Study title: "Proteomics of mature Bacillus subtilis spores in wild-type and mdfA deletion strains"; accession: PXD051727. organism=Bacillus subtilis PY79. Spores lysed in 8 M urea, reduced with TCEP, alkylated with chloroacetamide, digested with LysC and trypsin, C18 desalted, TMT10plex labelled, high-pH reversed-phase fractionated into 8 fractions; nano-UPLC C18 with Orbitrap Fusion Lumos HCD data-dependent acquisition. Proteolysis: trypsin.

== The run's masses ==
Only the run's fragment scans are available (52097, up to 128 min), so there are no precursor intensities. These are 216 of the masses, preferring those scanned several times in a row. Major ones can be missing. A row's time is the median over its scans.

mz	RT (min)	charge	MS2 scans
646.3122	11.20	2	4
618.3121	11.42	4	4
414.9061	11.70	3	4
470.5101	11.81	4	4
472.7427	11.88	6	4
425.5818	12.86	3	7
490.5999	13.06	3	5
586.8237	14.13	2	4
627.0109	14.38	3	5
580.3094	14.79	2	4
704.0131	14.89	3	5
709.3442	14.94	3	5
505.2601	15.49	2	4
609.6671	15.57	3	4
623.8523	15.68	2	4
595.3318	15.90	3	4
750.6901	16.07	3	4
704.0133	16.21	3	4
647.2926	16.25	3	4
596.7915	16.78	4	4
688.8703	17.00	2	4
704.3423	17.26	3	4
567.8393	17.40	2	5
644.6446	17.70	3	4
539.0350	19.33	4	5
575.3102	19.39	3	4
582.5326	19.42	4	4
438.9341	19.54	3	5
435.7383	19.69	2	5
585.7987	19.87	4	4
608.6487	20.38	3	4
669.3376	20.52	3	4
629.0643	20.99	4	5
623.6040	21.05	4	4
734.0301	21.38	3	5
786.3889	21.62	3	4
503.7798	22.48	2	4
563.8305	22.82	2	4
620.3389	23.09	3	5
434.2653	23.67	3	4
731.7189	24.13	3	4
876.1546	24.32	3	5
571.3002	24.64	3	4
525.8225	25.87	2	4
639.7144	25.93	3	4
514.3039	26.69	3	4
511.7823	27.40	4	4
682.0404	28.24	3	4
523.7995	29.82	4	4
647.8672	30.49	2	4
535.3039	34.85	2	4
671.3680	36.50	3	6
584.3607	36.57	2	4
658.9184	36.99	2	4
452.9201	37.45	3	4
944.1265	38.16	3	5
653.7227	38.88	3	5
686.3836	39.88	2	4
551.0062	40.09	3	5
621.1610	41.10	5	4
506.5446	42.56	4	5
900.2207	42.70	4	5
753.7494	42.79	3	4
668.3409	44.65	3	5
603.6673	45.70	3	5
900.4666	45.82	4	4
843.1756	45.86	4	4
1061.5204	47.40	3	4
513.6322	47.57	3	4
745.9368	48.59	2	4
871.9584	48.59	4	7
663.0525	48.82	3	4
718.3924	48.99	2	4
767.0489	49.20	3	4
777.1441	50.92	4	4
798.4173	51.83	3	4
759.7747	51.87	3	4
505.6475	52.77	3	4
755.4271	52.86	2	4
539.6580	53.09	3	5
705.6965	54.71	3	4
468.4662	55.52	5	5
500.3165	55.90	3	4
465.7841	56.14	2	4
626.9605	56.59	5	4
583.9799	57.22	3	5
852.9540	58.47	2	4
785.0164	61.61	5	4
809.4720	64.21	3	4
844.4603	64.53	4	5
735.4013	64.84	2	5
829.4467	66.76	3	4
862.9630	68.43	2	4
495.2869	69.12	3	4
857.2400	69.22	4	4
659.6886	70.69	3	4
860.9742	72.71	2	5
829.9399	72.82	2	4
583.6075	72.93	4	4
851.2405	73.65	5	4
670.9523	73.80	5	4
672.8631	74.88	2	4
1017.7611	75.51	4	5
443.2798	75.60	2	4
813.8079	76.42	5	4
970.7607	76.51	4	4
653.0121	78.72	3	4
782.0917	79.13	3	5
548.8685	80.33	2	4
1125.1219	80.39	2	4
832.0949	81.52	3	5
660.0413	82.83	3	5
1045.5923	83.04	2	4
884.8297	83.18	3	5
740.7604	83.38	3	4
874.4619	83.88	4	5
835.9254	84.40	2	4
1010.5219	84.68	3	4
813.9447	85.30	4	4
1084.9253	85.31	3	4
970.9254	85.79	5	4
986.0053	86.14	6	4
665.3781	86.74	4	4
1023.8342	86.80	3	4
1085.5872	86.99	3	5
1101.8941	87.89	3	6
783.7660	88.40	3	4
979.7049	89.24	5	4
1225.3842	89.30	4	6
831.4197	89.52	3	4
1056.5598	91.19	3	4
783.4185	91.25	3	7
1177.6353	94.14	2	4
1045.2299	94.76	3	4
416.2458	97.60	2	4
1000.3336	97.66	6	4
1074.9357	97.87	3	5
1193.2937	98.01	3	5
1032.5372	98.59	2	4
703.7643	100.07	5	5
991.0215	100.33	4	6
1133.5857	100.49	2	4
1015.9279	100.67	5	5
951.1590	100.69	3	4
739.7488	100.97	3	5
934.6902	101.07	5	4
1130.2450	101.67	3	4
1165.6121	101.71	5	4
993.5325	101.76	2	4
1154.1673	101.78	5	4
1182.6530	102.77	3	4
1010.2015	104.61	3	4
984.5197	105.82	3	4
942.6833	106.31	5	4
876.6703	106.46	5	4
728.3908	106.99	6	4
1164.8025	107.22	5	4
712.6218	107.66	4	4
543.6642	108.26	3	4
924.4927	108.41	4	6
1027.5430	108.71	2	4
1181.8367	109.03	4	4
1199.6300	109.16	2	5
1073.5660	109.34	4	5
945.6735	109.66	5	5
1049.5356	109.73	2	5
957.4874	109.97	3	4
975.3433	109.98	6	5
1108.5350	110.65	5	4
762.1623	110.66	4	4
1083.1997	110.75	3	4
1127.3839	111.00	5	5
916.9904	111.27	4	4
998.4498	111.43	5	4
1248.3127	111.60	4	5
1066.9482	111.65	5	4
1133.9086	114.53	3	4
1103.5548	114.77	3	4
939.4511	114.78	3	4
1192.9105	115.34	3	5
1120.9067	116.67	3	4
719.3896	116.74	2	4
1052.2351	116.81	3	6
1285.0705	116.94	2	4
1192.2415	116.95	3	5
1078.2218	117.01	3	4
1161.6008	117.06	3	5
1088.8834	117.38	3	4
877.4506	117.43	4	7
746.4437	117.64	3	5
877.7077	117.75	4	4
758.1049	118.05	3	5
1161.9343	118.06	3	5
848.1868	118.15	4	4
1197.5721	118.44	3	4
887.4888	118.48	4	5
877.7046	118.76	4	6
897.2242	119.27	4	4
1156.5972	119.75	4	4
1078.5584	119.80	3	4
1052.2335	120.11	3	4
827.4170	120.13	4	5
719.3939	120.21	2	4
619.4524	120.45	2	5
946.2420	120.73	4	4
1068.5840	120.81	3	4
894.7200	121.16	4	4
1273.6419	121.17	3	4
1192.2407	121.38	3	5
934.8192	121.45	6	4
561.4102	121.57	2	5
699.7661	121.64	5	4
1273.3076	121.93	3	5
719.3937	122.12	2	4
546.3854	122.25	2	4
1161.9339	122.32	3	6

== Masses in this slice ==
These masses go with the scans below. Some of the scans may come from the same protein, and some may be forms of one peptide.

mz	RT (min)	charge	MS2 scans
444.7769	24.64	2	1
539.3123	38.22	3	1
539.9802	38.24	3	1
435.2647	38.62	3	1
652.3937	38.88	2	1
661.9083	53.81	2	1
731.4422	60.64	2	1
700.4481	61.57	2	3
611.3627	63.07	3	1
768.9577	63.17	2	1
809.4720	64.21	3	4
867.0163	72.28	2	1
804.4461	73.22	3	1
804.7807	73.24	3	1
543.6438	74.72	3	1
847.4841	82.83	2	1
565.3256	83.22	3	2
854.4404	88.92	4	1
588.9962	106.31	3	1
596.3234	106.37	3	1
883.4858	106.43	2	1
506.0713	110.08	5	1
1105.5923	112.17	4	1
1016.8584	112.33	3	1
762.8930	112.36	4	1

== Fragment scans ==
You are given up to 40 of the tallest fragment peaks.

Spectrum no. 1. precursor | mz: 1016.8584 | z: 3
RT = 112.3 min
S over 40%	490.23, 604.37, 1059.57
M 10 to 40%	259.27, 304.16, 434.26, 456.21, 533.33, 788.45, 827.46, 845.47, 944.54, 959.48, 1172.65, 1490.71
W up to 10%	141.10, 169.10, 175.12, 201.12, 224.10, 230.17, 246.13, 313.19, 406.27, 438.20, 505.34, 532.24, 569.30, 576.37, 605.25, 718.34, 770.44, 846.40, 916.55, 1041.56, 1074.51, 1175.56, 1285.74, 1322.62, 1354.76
Ion assignments: 604.37 b4 | 1059.57 b9 | 490.23 y4 | 533.33 b3 | 845.47 b7 | 456.21 internal-PSGVD | 1490.71 y13 | 959.48 y8 | 1172.65 b10 | 434.26 b2 | 304.16 y2 | 788.45 b6 | 944.54 b8 | 827.46 b7-H2O | 175.12 y1 | 532.24 internal-PAFTD | 169.10 internal-AP | 1175.56 y10 | 505.34 a3 | 1074.51 y9 | 846.40 y7 | 576.37 a4 | 141.10 internal-AP-CO | 230.17 tag ion | 605.25 y5 | 1285.74 b11 | 718.34 y6 | 1041.56 b9-H2O | 1322.62 y11 | 406.27 a2 | 770.44 b6-H2O | 916.55 a8 | 569.30 internal-PSGVDL
Proposed peptide: [TMT6plex]-GFVAPSGVDLIC[Carbamidomethyl]IPAFTDIQIDGEER
Confidence in the match: 0.99

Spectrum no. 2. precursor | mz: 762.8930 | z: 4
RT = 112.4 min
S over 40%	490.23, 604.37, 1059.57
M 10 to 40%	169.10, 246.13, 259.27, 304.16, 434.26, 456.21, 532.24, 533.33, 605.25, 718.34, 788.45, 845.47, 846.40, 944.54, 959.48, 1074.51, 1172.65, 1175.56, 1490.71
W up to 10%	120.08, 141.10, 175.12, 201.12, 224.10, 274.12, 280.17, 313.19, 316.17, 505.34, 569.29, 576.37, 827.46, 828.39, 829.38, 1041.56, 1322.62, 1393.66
Same neutral mass as scan 1, at another charge and at about the same time. The peaks in common include that scan's y5, y6, y7, y8, y9, y10, y11 and y13.
Ion assignments: 604.37 b4 | 1059.57 b9 | 490.23 y4 | 533.33 b3 | 845.47 b7 | 605.25 y5 | 456.21 internal-PSGVD | 718.34 y6 | 846.40 y7 | 1490.71 y13 | 959.48 y8 | 1172.65 b10 | 532.24 internal-PAFTD | 434.26 b2 | 246.13 internal-IC[Carbamidomethyl]-CO | 1175.56 y10 | 788.45 b6 | 304.16 y2 | 169.10 internal-AP | 1074.51 y9 | 944.54 b8 | 827.46 b7-H2O | 175.12 y1 | 1322.62 y11 | 829.38 y7-NH3 | 120.08 immonium F | 141.10 internal-AP-CO | 505.34 a3 | 1041.56 b9-H2O | 274.12 internal-IC[Carbamidomethyl] | 316.17 internal-PAF | 576.37 a4 | 1393.66 y12 | 569.29 internal-PSGVDL | 828.39 y7-H2O
Proposed peptide: [TMT6plex]-GFVAPSGVDLIC[Carbamidomethyl]IPAFTDIQIDGEER
Confidence in the match: 0.99

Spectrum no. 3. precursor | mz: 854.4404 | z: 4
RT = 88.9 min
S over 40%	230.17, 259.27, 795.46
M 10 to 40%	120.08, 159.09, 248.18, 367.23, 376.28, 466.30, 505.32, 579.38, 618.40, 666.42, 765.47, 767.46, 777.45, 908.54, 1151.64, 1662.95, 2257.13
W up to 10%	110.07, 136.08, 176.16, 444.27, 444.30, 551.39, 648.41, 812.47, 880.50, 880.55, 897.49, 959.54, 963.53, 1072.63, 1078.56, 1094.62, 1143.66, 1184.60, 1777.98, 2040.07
Ion assignments: 795.46 b5 | 230.17 tag ion | 505.32 y2 | 908.54 b6 | 159.09 immonium W | 376.28 y1 | 466.30 b2 | 367.23 b1 | 618.40 y3 | 579.38 b3 | 777.45 b5-H2O | 666.42 b4 | 765.47 y4 | 1151.64 b8 | 2257.13 y15-CH4SO | 767.46 a5 | 1662.95 y10-CH4SO | 120.08 immonium F | 648.41 b4-H2O | 110.07 immonium H | 1094.62 b7 | 551.39 a3 | 880.55 a6 | 2040.07 y13-CH4SO | 1078.56 y7-CH4SO | 1777.98 y11-CH4SO | 880.50 y5
Proposed peptide: [TMT6plex]-HVISELWGC[Carbamidomethyl]DFDK[TMT6plex]LNDM[Oxidation]DFIEK[TMT6plex]
Confidence in the match: 0.99
Probably mixed in: [TMT6plex]-DVPTIGFLAHVDTATDFTGK[TMT6plex], charge 3, m/z 855.13; its peaks: 444.27 b2 | 812.47 b6 | 897.49 y6 | 959.54 b7 | 1072.63 b8 | 1143.66 b9 | 1184.60 y9

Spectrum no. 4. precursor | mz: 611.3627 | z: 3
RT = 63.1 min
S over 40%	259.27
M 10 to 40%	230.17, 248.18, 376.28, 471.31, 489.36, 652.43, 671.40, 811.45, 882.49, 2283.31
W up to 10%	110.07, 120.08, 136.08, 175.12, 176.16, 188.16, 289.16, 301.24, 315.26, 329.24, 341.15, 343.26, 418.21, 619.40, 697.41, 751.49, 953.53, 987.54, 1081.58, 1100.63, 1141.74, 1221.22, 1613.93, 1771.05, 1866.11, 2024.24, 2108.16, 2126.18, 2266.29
Ion assignments: 230.17 tag ion | 471.31 b2 | 882.49 b6 | 376.28 y1 | 652.43 y3 | 811.45 b5 | 489.36 y2 | 697.41 b4 | 953.53 b7 | 136.08 immonium Y | 343.26 b1 | 751.49 y4 | 341.15 internal-PEN | 1081.58 b8 | 315.26 a1
Proposed peptide: [TMT6plex]-LQPENAAQVYLK[TMT6plex]
Confidence in the match: 0.99
Probably mixed in: [TMT6plex]-VINDLK[TMT6plex]AELPK[TMT6plex]DENR, charge 4, m/z 611.11; its peaks: 175.12 y1 | 289.16 y2 | 418.21 y3 | 671.40 b4 | 987.54 y6 | 1100.63 y7 | 1141.74 b6 | 1771.05 y11 | 2024.24 b12

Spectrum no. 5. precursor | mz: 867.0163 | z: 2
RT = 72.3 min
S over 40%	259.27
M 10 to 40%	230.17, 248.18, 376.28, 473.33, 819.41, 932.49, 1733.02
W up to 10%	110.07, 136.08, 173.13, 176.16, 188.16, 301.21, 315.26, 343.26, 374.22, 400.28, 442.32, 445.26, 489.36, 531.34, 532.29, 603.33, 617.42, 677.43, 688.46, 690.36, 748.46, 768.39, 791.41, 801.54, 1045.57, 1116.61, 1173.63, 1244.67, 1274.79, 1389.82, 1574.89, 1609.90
Ion assignments: 230.17 tag ion | 1733.02 precursor | 819.41 b7 | 376.28 y1 | 932.49 b8 | 1045.57 b9 | 617.42 y4 | 688.46 y5 | 791.41 a7 | 532.29 b4 | 1173.63 b11 | 1116.61 b10 | 489.36 y2 | 801.54 y6 | 690.36 b6 | 603.33 b5 | 445.26 b3 | 374.22 b2 | 1244.67 b12
Proposed peptide: [TMT6plex]-GSASASEILAGALK[TMT6plex]
Confidence in the match: 0.99

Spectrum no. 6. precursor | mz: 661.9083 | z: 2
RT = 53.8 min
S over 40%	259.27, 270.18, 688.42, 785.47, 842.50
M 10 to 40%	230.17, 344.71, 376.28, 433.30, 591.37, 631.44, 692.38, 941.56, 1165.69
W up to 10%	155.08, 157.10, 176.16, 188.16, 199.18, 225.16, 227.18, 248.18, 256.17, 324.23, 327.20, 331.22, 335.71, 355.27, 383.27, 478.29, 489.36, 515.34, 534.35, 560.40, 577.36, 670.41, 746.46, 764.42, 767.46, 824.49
Ion assignments: 230.17 tag ion | 376.28 y1 | 631.44 y4 | 692.38 b4 | 746.46 y5 | 331.22 b1 | 478.29 b2 | 560.40 y3 | 577.36 b3 | 489.36 y2
Proposed peptide: [TMT6plex]-TFVN[Deamidated]AALK[TMT6plex]
Confidence in the match: 0.90

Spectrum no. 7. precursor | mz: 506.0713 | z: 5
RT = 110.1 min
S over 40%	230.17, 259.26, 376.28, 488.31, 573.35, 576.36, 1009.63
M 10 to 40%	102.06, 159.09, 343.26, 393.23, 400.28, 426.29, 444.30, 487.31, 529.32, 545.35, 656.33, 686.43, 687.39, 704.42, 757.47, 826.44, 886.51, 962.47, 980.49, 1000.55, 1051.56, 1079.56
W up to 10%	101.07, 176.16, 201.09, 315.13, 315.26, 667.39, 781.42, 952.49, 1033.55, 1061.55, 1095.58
Ion assignments: none
Proposed peptide: no reliable match

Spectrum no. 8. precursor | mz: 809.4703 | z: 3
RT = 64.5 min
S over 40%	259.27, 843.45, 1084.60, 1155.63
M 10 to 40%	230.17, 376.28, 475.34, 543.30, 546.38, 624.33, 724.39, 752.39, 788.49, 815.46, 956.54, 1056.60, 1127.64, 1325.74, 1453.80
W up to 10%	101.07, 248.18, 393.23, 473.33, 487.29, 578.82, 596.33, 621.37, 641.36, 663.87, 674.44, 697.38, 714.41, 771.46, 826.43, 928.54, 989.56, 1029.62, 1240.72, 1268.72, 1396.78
Ion assignments: 1084.60 b8 | 1155.63 b9 | 843.45 b6 | 230.17 tag ion | 376.28 y1 | 1056.60 a8 | 1127.64 a9 | 1325.74 b11 | 956.54 b7 | 546.38 y3 | 475.34 y2 | 788.49 y5 | 1453.80 b13 | 815.46 a6 | 826.43 b6-NH3 | 1268.72 b10 | 674.44 y4 | 1240.72 a10 | 1396.78 b12 | 928.54 a7 | 697.38 b5-NH3 | 714.41 b5 | 1029.62 y8 | 101.07 immonium Q | 771.46 y5-NH3
Proposed peptide: [TMT6plex]-ERGAAEIQAIGAGALNQAVK[TMT6plex] isolated at M+1
Confidence in the match: 0.99

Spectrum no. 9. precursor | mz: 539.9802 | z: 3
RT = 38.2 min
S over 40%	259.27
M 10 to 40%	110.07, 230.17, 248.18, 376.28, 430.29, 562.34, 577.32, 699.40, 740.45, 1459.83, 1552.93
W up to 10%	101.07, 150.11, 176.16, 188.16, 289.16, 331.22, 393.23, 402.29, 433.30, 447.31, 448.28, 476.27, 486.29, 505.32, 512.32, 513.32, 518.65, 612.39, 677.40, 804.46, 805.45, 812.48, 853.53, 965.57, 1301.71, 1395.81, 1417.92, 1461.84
Ion assignments: 562.34 y3 | 699.40 y4 | 230.17 tag ion | 110.07 immonium H | 376.28 y1 | 740.45 b5-CH4SO | 430.29 b2 | 577.32 b3 | 513.32 b3-CH4SO | 612.39 b4-CH4SO | 505.32 y2 | 805.45 b5 isotope | 402.29 a2 | 853.53 b6-CH4SO | 812.48 y5 | 101.07 immonium Q | 804.46 b5 | 331.22 b1
Proposed peptide: [TMT6plex]-TVM[Oxidation]VQLHGEK[TMT6plex] isolated at M+2
Confidence in the match: 0.99

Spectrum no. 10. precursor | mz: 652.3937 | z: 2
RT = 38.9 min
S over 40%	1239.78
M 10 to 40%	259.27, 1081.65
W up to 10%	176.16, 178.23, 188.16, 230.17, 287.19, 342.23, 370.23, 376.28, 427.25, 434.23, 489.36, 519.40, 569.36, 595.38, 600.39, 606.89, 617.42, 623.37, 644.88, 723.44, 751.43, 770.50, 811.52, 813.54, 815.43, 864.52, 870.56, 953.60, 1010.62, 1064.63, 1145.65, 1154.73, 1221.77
Ion assignments: 751.43 b6-CH4SO | 230.17 tag ion | 376.28 y1 | 870.56 y6 | 617.42 y3 | 864.52 b7-CH4SO | 489.36 y2 | 813.54 y5 | 623.37 b5-CH4SO | 953.60 y7-CH4SO | 287.19 b1 | 427.25 b3-CH4SO | 370.23 b2-CH4SO | 815.43 b6 | 600.39 y3-NH3 | 434.23 b2
Proposed peptide: [TMT6plex]-GM[Oxidation]GPVQIK[TMT6plex]
Confidence in the match: 0.90

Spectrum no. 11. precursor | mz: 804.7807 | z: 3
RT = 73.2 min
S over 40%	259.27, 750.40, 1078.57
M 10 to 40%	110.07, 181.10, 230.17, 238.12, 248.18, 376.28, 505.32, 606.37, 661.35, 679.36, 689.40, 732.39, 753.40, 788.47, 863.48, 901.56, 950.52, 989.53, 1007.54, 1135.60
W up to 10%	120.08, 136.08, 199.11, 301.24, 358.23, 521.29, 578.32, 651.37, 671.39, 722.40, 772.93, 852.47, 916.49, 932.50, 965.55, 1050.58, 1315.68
Ion assignments: 750.40 b6 | 1078.57 b10 | 689.40 y4-CH4SO | 230.17 tag ion | 863.48 b7 | 788.47 y5-CH4SO | 376.28 y1 | 1135.60 b11 | 679.36 b5 | 606.37 y3 | 901.56 y6-CH4SO | 1007.54 b9 | 950.52 b8 | 505.32 y2 | 989.53 b9-H2O | 732.39 b6-H2O | 753.40 y4 | 661.35 b5-H2O | 181.10 internal-PT-H2O | 1050.58 a10 | 932.50 b8-H2O | 521.29 b3 | 1315.68 b13-H2O | 852.47 y5 | 578.32 b4 | 651.37 a5 | 965.55 y6 | 358.23 b2 | 722.40 y12-H2O²⁺ | 136.08 immonium Y | 199.11 internal-PT
Proposed peptide: [TMT6plex]-GAYGTALSGAGPTILVM[Oxidation]TEK[TMT6plex] isolated at M+1
Confidence in the match: 0.99

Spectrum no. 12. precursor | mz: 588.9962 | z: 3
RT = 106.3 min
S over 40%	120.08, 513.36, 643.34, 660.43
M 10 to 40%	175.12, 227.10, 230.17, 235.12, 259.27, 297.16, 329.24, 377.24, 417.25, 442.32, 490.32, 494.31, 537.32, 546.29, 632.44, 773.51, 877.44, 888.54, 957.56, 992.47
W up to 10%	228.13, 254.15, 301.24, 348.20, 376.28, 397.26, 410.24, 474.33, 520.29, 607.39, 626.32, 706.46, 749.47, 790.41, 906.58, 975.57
Ion assignments: 643.34 y5 | 660.43 b4 | 513.36 b3 | 120.08 immonium F | 888.54 b6 | 442.32 b2 | 992.47 y8 | 877.44 y7 | 957.56 b7-H2O | 329.24 b1 | 230.17 tag ion | 175.12 y1 | 417.25 y3 | 546.29 y4 | 227.10 internal-PE | 632.44 a4 | 773.51 b5 | 975.57 b7 | 790.41 y6 | 626.32 y5-NH3 | 301.24 a1
Proposed peptide: [TMT6plex]-VLAFIDSFPEIER
Confidence in the match: 0.99

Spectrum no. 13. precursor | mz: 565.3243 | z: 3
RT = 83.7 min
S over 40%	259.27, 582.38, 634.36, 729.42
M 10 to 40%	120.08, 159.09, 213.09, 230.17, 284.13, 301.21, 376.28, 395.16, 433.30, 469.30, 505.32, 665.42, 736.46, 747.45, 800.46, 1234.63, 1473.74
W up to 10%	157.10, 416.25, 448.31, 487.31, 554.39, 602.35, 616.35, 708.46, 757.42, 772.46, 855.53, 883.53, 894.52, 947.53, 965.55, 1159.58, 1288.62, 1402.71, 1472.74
Ion assignments: 582.38 b4 | 729.42 b5 | 634.36 y3 | 747.45 y4 | 120.08 immonium F | 800.46 b6 | 469.30 b3 | 505.32 y2 | 376.28 y1 | 230.17 tag ion | 665.42 b5-CH4SO | 736.46 b6-CH4SO | 301.21 b1 | 616.35 y3-H2O | 894.52 y5 | 554.39 a4 | 947.53 b7 | 883.53 b7-CH4SO | 965.55 y6 | 487.31 y2-H2O | 772.46 a6
Proposed peptide: [TMT6plex]-APALM[Oxidation]AFLEEK[TMT6plex]
Confidence in the match: 0.99

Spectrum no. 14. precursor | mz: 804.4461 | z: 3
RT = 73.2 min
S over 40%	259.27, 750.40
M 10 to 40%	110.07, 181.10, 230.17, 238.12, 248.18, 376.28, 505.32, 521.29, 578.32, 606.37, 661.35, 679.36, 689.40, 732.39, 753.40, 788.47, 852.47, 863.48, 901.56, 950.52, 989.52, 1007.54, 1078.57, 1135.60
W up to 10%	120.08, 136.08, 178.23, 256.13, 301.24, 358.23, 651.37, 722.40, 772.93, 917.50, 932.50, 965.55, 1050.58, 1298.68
Ion assignments: 750.40 b6 | 1078.57 b10 | 689.40 y4-CH4SO | 230.17 tag ion | 863.48 b7 | 788.47 y5-CH4SO | 1135.60 b11 | 376.28 y1 | 606.37 y3 | 679.36 b5 | 901.56 y6-CH4SO | 1007.54 b9 | 950.52 b8 | 505.32 y2 | 732.39 b6-H2O | 989.52 b9-H2O | 238.12 internal-GPT-H2O | 753.40 y4 | 661.35 b5-H2O | 852.47 y5 | 521.29 b3 | 578.32 b4 | 1050.58 a10 | 932.50 b8-H2O | 358.23 b2 | 722.40 y12-H2O²⁺ | 256.13 internal-GPT | 136.08 immonium Y | 965.55 y6 | 651.37 a5
Proposed peptide: [TMT6plex]-GAYGTALSGAGPTILVM[Oxidation]TEK[TMT6plex]
Confidence in the match: 0.99

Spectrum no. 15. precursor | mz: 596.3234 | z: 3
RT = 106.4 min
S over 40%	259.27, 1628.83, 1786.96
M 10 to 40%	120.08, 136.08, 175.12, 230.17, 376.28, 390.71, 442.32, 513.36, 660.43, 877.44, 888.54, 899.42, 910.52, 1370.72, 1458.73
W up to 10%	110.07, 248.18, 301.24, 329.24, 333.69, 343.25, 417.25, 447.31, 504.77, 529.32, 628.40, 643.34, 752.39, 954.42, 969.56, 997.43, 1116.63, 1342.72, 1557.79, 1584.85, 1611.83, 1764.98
Relative to scan 12, the neutral mass is about 21.98 Da heavier. The peaks in common include scan 12's b1, b2, b3, b4, y1, y3, y5 and y7. Shifted by that mass: that scan's b6 to 910.52.
Ion assignments: 1786.96 precursor | 877.44 y7 | 230.17 tag ion | 175.12 y1 | 442.32 b2 | 513.36 b3 | 660.43 b4 | 1370.72 b10 | 120.08 immonium F | 1458.73 y12 | 910.52 b6 | 1342.72 a10 | 329.24 b1 | 417.25 y3 | 301.24 a1 | 997.43 y8-NH3 | 643.34 y5
Proposed peptide: [TMT6plex]-VLAFIDSFPEIER plus a sodium ion in place of a proton (+21.982 Da), site not determined
Confidence in the match: 0.90

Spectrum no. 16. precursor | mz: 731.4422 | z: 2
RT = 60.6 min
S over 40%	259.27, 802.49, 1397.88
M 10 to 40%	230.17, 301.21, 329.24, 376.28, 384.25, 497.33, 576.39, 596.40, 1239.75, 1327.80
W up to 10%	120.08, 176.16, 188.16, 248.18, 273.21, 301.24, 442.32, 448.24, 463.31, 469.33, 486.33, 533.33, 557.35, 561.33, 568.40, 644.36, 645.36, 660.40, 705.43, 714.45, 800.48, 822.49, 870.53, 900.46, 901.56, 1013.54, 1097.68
Ion assignments: 802.49 y5 | 230.17 tag ion | 497.33 b3-CH4SO | 596.40 b4-CH4SO | 384.25 b2-CH4SO | 376.28 y1 | 576.39 y3 | 301.21 b1 | 561.33 b3 | 463.31 y2 | 660.40 b4 | 448.24 b2 | 273.21 a1 | 901.56 y6 | 1097.68 y8-CH4SO | 533.33 a3 | 822.49 b6-CH4SO | 705.43 y4
Proposed peptide: [TMT6plex]-AM[Oxidation]LVPELSK[TMT6plex]
Confidence in the match: 0.99

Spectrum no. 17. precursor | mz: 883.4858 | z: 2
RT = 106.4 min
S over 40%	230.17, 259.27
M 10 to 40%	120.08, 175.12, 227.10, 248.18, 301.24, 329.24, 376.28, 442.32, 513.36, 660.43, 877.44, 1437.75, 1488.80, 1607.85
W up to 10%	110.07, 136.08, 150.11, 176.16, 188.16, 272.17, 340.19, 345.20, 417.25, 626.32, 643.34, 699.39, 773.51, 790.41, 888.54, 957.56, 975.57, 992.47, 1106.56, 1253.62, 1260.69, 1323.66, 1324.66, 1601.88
Ion assignments: 230.17 tag ion | 877.44 y7 | 329.24 b1 | 301.24 a1 | 442.32 b2 | 513.36 b3 | 175.12 y1 | 660.43 b4 | 120.08 immonium F | 888.54 b6 | 1324.66 y11 isotope | 643.34 y5 | 417.25 y3 | 626.32 y5-NH3 | 1323.66 y11 | 975.57 b7 | 992.47 y8 | 957.56 b7-H2O | 340.19 internal-PEI | 773.51 b5 | 790.41 y6
Proposed peptide: [TMT6plex]-VLAFIDSFPEIER isolated at M+1
Confidence in the match: 0.90

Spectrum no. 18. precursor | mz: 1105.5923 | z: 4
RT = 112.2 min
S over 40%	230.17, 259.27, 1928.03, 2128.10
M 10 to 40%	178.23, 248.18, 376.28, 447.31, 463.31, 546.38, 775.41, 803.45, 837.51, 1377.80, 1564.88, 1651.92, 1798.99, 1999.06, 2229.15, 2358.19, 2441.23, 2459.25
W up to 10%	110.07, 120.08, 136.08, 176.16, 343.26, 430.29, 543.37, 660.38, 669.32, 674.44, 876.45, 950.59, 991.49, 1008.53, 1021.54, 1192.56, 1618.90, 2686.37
Ion assignments: 2128.10 b14 | 230.17 tag ion | 1928.03 b12 | 376.28 y1 | 2441.23 b17-H2O | 1999.06 b13 | 837.51 y5 | 2358.19 b16 | 2459.25 b17 | 447.31 y2 | 1564.88 b9 | 1651.92 b10 | 1798.99 b11 | 2229.15 b15 | 546.38 y3 | 120.08 immonium F | 950.59 y6 | 430.29 y2-NH3 | 1021.54 b7 | 136.08 immonium Y | 674.44 y4 | 2686.37 b20 | 343.26 b1 | 1618.90 y13 | 543.37 b3
Proposed peptide: [TMT6plex]-LTVFESDK[TMT6plex]WSFEAETETVAGIPAGTDNLIYQVAK[TMT6plex] isolated at M+2
Confidence in the match: 0.98

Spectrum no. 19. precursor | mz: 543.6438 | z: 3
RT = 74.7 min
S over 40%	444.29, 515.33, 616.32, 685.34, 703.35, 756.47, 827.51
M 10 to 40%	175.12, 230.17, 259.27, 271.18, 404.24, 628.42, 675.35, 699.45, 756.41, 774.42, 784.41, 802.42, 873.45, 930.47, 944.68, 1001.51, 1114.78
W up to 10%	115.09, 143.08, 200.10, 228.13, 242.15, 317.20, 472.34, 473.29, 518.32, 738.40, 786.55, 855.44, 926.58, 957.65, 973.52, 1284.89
Ion assignments: 703.35 b5 | 685.34 b5-H2O | 756.47 y8 | 827.51 y9 | 515.33 y5 | 616.32 b4 | 444.29 y4 | 628.42 y6 | 802.42 b6 | 404.24 b2 | 784.41 b6-H2O | 930.47 b8 | 1001.51 b9 | 873.45 b7 | 175.12 y1 | 699.45 y7 | 774.42 a6 | 675.35 a5 | 271.18 y2-NH3 | 230.17 tag ion | 228.13 internal-VAG | 973.52 a9 | 317.20 b1 | 926.58 y10 | 473.29 a3 | 200.10 internal-AGA | 242.15 internal-GAL | 855.44 b7-H2O
Proposed peptide: [TMT6plex]-SSPN[Deamidated]SVAGALAGVLR
Confidence in the match: 0.98

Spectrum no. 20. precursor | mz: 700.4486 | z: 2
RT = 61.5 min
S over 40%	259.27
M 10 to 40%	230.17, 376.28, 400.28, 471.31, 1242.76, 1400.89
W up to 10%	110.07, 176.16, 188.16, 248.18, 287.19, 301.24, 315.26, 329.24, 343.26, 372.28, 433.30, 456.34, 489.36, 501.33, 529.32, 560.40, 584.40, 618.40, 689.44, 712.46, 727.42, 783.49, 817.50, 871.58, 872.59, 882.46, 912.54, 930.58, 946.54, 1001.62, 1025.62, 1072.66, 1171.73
Ion assignments: 230.17 tag ion | 376.28 y1 | 400.28 b2 | 489.36 y2 | 529.32 b3 | 372.28 a2 | 287.19 b1 | 560.40 y3 | 501.33 a3 | 727.42 b5 | 871.58 y6
Proposed peptide: [TMT6plex]-GIEPTIAIK[TMT6plex]
Confidence in the match: 0.99

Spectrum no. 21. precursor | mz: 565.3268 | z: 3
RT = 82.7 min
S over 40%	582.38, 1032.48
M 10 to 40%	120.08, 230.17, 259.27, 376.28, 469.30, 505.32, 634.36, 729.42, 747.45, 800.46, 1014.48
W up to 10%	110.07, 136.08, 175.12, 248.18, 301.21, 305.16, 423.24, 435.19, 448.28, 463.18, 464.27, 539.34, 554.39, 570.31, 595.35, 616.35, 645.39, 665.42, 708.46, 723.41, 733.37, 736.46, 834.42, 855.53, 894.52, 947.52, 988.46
The same precursor as scan 13. Recurring here: scan 13's b5, b6, b7, y1, y2, y3, y4 and y5.
Ion assignments: 582.38 b4 | 729.42 b5 | 120.08 immonium F | 634.36 y3 | 376.28 y1 | 747.45 y4 | 469.30 b3 | 505.32 y2 | 230.17 tag ion | 800.46 b6 | 301.21 b1 | 665.42 b5-CH4SO | 736.46 b6-CH4SO | 616.35 y3-H2O | 894.52 y5 | 947.52 b7 | 554.39 a4
Proposed peptide: [TMT6plex]-APALM[Oxidation]AFLEEK[TMT6plex]
Confidence in the match: 0.99

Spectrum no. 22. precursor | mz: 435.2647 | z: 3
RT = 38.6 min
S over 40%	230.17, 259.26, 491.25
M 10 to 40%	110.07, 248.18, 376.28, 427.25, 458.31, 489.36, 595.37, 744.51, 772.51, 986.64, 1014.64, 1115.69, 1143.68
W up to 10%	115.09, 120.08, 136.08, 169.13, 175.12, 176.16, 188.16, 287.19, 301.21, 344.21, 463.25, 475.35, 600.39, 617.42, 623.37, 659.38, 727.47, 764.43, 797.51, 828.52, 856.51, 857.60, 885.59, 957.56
The same neutral mass as scan 10, in a different charge state and at about the same time. Recurring here: scan 10's b1, y1, y2 and y3.
Ion assignments: 491.25 b3 | 230.17 tag ion | 376.28 y1 | 489.36 y2 | 427.25 b3-CH4SO | 600.39 y3-NH3 | 617.42 y3 | 463.25 a3 | 287.19 b1 | 623.37 b5-CH4SO
Proposed peptide: [TMT6plex]-GM[Oxidation]GPVQIK[TMT6plex]
Confidence in the match: 0.95

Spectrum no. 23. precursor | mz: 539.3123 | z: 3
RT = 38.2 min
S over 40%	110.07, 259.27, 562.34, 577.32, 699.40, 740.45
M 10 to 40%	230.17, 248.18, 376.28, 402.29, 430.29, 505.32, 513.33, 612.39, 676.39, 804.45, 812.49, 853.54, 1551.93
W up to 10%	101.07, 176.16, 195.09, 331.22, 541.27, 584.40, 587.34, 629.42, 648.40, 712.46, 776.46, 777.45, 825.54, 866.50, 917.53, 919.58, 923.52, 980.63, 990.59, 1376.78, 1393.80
Ion assignments: 562.34 y3 | 699.40 y4 | 740.45 b5-CH4SO | 577.32 b3 | 110.07 immonium H | 230.17 tag ion | 376.28 y1 | 612.39 b4-CH4SO | 513.33 b3-CH4SO | 430.29 b2 | 804.45 b5 | 853.54 b6-CH4SO | 505.32 y2 | 676.39 b4 | 812.49 y5 | 402.29 a2 | 917.53 b6 | 331.22 b1 | 923.52 y6-NH3 | 648.40 a4 | 101.07 immonium Q | 776.46 a5 | 990.59 b7-CH4SO | 195.09 internal-HG
Proposed peptide: [TMT6plex]-TVM[Oxidation]VQLHGEK[TMT6plex]
Confidence in the match: 0.99

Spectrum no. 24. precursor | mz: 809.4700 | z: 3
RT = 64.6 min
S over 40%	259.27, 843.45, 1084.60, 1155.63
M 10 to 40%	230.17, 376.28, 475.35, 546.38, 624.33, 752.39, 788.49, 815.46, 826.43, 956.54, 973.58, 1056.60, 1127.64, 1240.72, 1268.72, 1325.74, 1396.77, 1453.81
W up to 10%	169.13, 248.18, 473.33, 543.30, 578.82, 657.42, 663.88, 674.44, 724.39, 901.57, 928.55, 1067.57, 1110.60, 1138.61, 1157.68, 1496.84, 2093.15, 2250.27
Ion assignments: 1084.60 b8 | 1155.63 b9 | 843.45 b6 | 376.28 y1 | 230.17 tag ion | 1127.64 a9 | 1056.60 a8 | 1325.74 b11 | 956.54 b7 | 475.35 y2 | 546.38 y3 | 815.46 a6 | 788.49 y5 | 1268.72 b10 | 1240.72 a10 | 1453.81 b13 | 826.43 b6-NH3 | 1396.77 b12 | 674.44 y4 | 928.55 a7 | 1138.61 b9-NH3 | 657.42 y4-NH3 | 1067.57 b8-NH3 | 1157.68 y10 | 901.57 y6
Proposed peptide: [TMT6plex]-ERGAAEIQAIGAGALNQAVK[TMT6plex] isolated at M+1
Confidence in the match: 0.99

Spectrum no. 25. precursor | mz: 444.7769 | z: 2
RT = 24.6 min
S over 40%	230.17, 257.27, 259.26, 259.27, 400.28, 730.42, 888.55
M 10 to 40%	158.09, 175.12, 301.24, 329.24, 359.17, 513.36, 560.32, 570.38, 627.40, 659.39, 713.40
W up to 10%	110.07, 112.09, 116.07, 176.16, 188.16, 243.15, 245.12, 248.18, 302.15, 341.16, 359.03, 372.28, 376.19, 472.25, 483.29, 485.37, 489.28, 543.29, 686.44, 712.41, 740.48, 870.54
Ion assignments: 888.55 precursor | 230.17 tag ion | 400.28 b2 | 560.32 y6 | 175.12 y1 | 329.24 b1 | 627.40 b5 | 570.38 b4 | 301.24 a1 | 513.36 b3 | 359.17 y4-NH3 | 158.09 y1-NH3 | 245.12 y2-NH3 | 376.19 y4 | 489.28 y5 | 302.15 y3-NH3 | 485.37 a3 | 472.25 y5-NH3 | 112.09 immonium R-NH3 | 372.28 a2 | 543.29 y6-NH3
Proposed peptide: [TMT6plex]-VAIGGSR
Confidence in the match: 0.99

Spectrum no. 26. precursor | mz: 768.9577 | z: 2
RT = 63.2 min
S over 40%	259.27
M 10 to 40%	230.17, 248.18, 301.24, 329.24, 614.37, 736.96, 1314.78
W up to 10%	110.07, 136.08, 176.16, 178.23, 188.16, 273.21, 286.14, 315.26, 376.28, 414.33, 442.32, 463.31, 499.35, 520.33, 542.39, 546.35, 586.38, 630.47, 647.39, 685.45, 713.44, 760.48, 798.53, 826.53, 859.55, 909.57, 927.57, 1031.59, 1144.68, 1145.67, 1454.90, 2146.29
Ion assignments: 230.17 tag ion | 614.37 b4 | 736.96 precursor-CH4SO²⁺ | 329.24 b1 | 301.24 a1 | 376.28 y1 | 713.44 b5 | 647.39 y4-CH4SO | 685.45 a5 | 826.53 b6 | 463.31 y2 | 546.35 y3-CH4SO | 1031.59 y8-CH4SO | 859.55 y6-CH4SO | 442.32 b2 | 1144.68 y9-CH4SO | 760.48 y5-CH4SO | 927.57 b7 | 499.35 b3 | 798.53 a6 | 286.14 internal-LGD | 414.33 a2 | 586.38 a4 | 909.57 b7-H2O
Proposed peptide: [TMT6plex]-VLGDVITM[Oxidation]SK[TMT6plex]
Confidence in the match: 0.99

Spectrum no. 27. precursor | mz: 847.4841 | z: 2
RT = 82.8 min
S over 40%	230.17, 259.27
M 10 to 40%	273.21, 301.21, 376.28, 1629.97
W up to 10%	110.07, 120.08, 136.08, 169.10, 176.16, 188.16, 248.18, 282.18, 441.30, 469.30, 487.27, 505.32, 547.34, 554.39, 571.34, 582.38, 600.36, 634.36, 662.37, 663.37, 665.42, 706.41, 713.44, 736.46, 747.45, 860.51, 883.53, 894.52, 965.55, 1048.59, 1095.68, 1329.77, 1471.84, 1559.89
The same neutral mass as scan 13, in a different charge state. Recurring here: that scan's b3, b4, y1, y2, y3, y4, y5 and y6.
Ion assignments: 230.17 tag ion | 376.28 y1 | 301.21 b1 | 273.21 a1 | 1329.77 y10-CH4SO | 747.45 y4 | 1048.59 y7-CH4SO | 505.32 y2 | 469.30 b3 | 894.52 y5 | 965.55 y6 | 634.36 y3 | 582.38 b4 | 120.08 immonium F | 883.53 b7-CH4SO | 665.42 b5-CH4SO | 554.39 a4 | 736.46 b6-CH4SO | 441.30 a3 | 282.18 internal-PAL
Proposed peptide: [TMT6plex]-APALM[Oxidation]AFLEEK[TMT6plex]
Confidence in the match: 0.99

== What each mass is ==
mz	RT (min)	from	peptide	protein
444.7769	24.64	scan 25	[TMT6plex]-VAIGGSR	yjjA
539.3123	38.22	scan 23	[TMT6plex]-TVM[Oxidation]VQLHGEK[TMT6plex]	yjjA
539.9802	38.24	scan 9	[TMT6plex]-TVM[Oxidation]VQLHGEK[TMT6plex] isolated at M+2	yjjA
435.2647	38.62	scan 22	[TMT6plex]-GM[Oxidation]GPVQIK[TMT6plex]	speH
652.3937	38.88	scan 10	[TMT6plex]-GM[Oxidation]GPVQIK[TMT6plex]	speH
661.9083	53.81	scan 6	[TMT6plex]-TFVN[Deamidated]AALK[TMT6plex]	speH
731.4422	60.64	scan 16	[TMT6plex]-AM[Oxidation]LVPELSK[TMT6plex]	thrB
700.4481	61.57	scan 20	[TMT6plex]-GIEPTIAIK[TMT6plex]	ctpB
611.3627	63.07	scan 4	[TMT6plex]-LQPENAAQVYLK[TMT6plex]	ytkP
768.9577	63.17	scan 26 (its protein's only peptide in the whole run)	[TMT6plex]-VLGDVITM[Oxidation]SK[TMT6plex]	rsbS (rests on one peptide)
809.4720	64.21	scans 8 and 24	[TMT6plex]-ERGAAEIQAIGAGALNQAVK[TMT6plex] isolated at M+1	spoVS
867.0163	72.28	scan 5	[TMT6plex]-GSASASEILAGALK[TMT6plex]	ctpB
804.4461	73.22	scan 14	[TMT6plex]-GAYGTALSGAGPTILVM[Oxidation]TEK[TMT6plex]	thrB
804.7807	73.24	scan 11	[TMT6plex]-GAYGTALSGAGPTILVM[Oxidation]TEK[TMT6plex] isolated at M+1	thrB
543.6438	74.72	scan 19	[TMT6plex]-SSPN[Deamidated]SVAGALAGVLR	spoVS
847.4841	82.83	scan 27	[TMT6plex]-APALM[Oxidation]AFLEEK[TMT6plex]	yjjA
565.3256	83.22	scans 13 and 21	[TMT6plex]-APALM[Oxidation]AFLEEK[TMT6plex]	yjjA
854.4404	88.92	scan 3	[TMT6plex]-HVISELWGC[Carbamidomethyl]DFDK[TMT6plex]LNDM[Oxidation]DFIEK[TMT6plex]	speH
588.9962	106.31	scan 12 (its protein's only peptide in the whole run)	[TMT6plex]-VLAFIDSFPEIER	ylxP (rests on one peptide)
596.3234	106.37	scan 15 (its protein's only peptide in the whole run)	[TMT6plex]-VLAFIDSFPEIER plus a sodium ion in place of a proton (+21.982 Da), site not determined	ylxP (rests on one peptide)
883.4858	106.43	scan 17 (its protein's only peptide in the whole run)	[TMT6plex]-VLAFIDSFPEIER isolated at M+1	ylxP (rests on one peptide)
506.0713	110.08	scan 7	unlabelled	-
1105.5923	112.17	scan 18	[TMT6plex]-LTVFESDK[TMT6plex]WSFEAETETVAGIPAGTDNLIYQVAK[TMT6plex] isolated at M+2	thrB
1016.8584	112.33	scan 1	[TMT6plex]-GFVAPSGVDLIC[Carbamidomethyl]IPAFTDIQIDGEER	spoVS
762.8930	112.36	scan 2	[TMT6plex]-GFVAPSGVDLIC[Carbamidomethyl]IPAFTDIQIDGEER	spoVS

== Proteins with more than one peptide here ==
- Scans 1, 2, 8, 19 and 24: 3 peptides of Stage V sporulation protein S (spoVS, P45693). These scans cover residues 10-44 and 51-76 of its 86 residues.
- Scans 3, 6, 10 and 22: 3 peptides of S-adenosylmethionine decarboxylase proenzyme (speH, O34426). These scans cover residues 7-36 and 112-119 of its 126 residues.
- Scans 5 and 20: 2 peptides of Carboxy-terminal processing protease CtpB (ctpB, O35002). These scans cover residues 306-319 and 368-376 of its 480 residues.
- Scans 9, 13, 21, 23, 25 and 27: 3 peptides of Uncharacterized protein YjjA (yjjA, O34394). These scans cover residues 10-16 and 139-159 of its 270 residues.
- Scans 11, 14, 16 and 18: 3 peptides of Homoserine kinase (thrB, P04948). These scans cover residues 36-69, 231-239 and 248-267 of its 309 residues.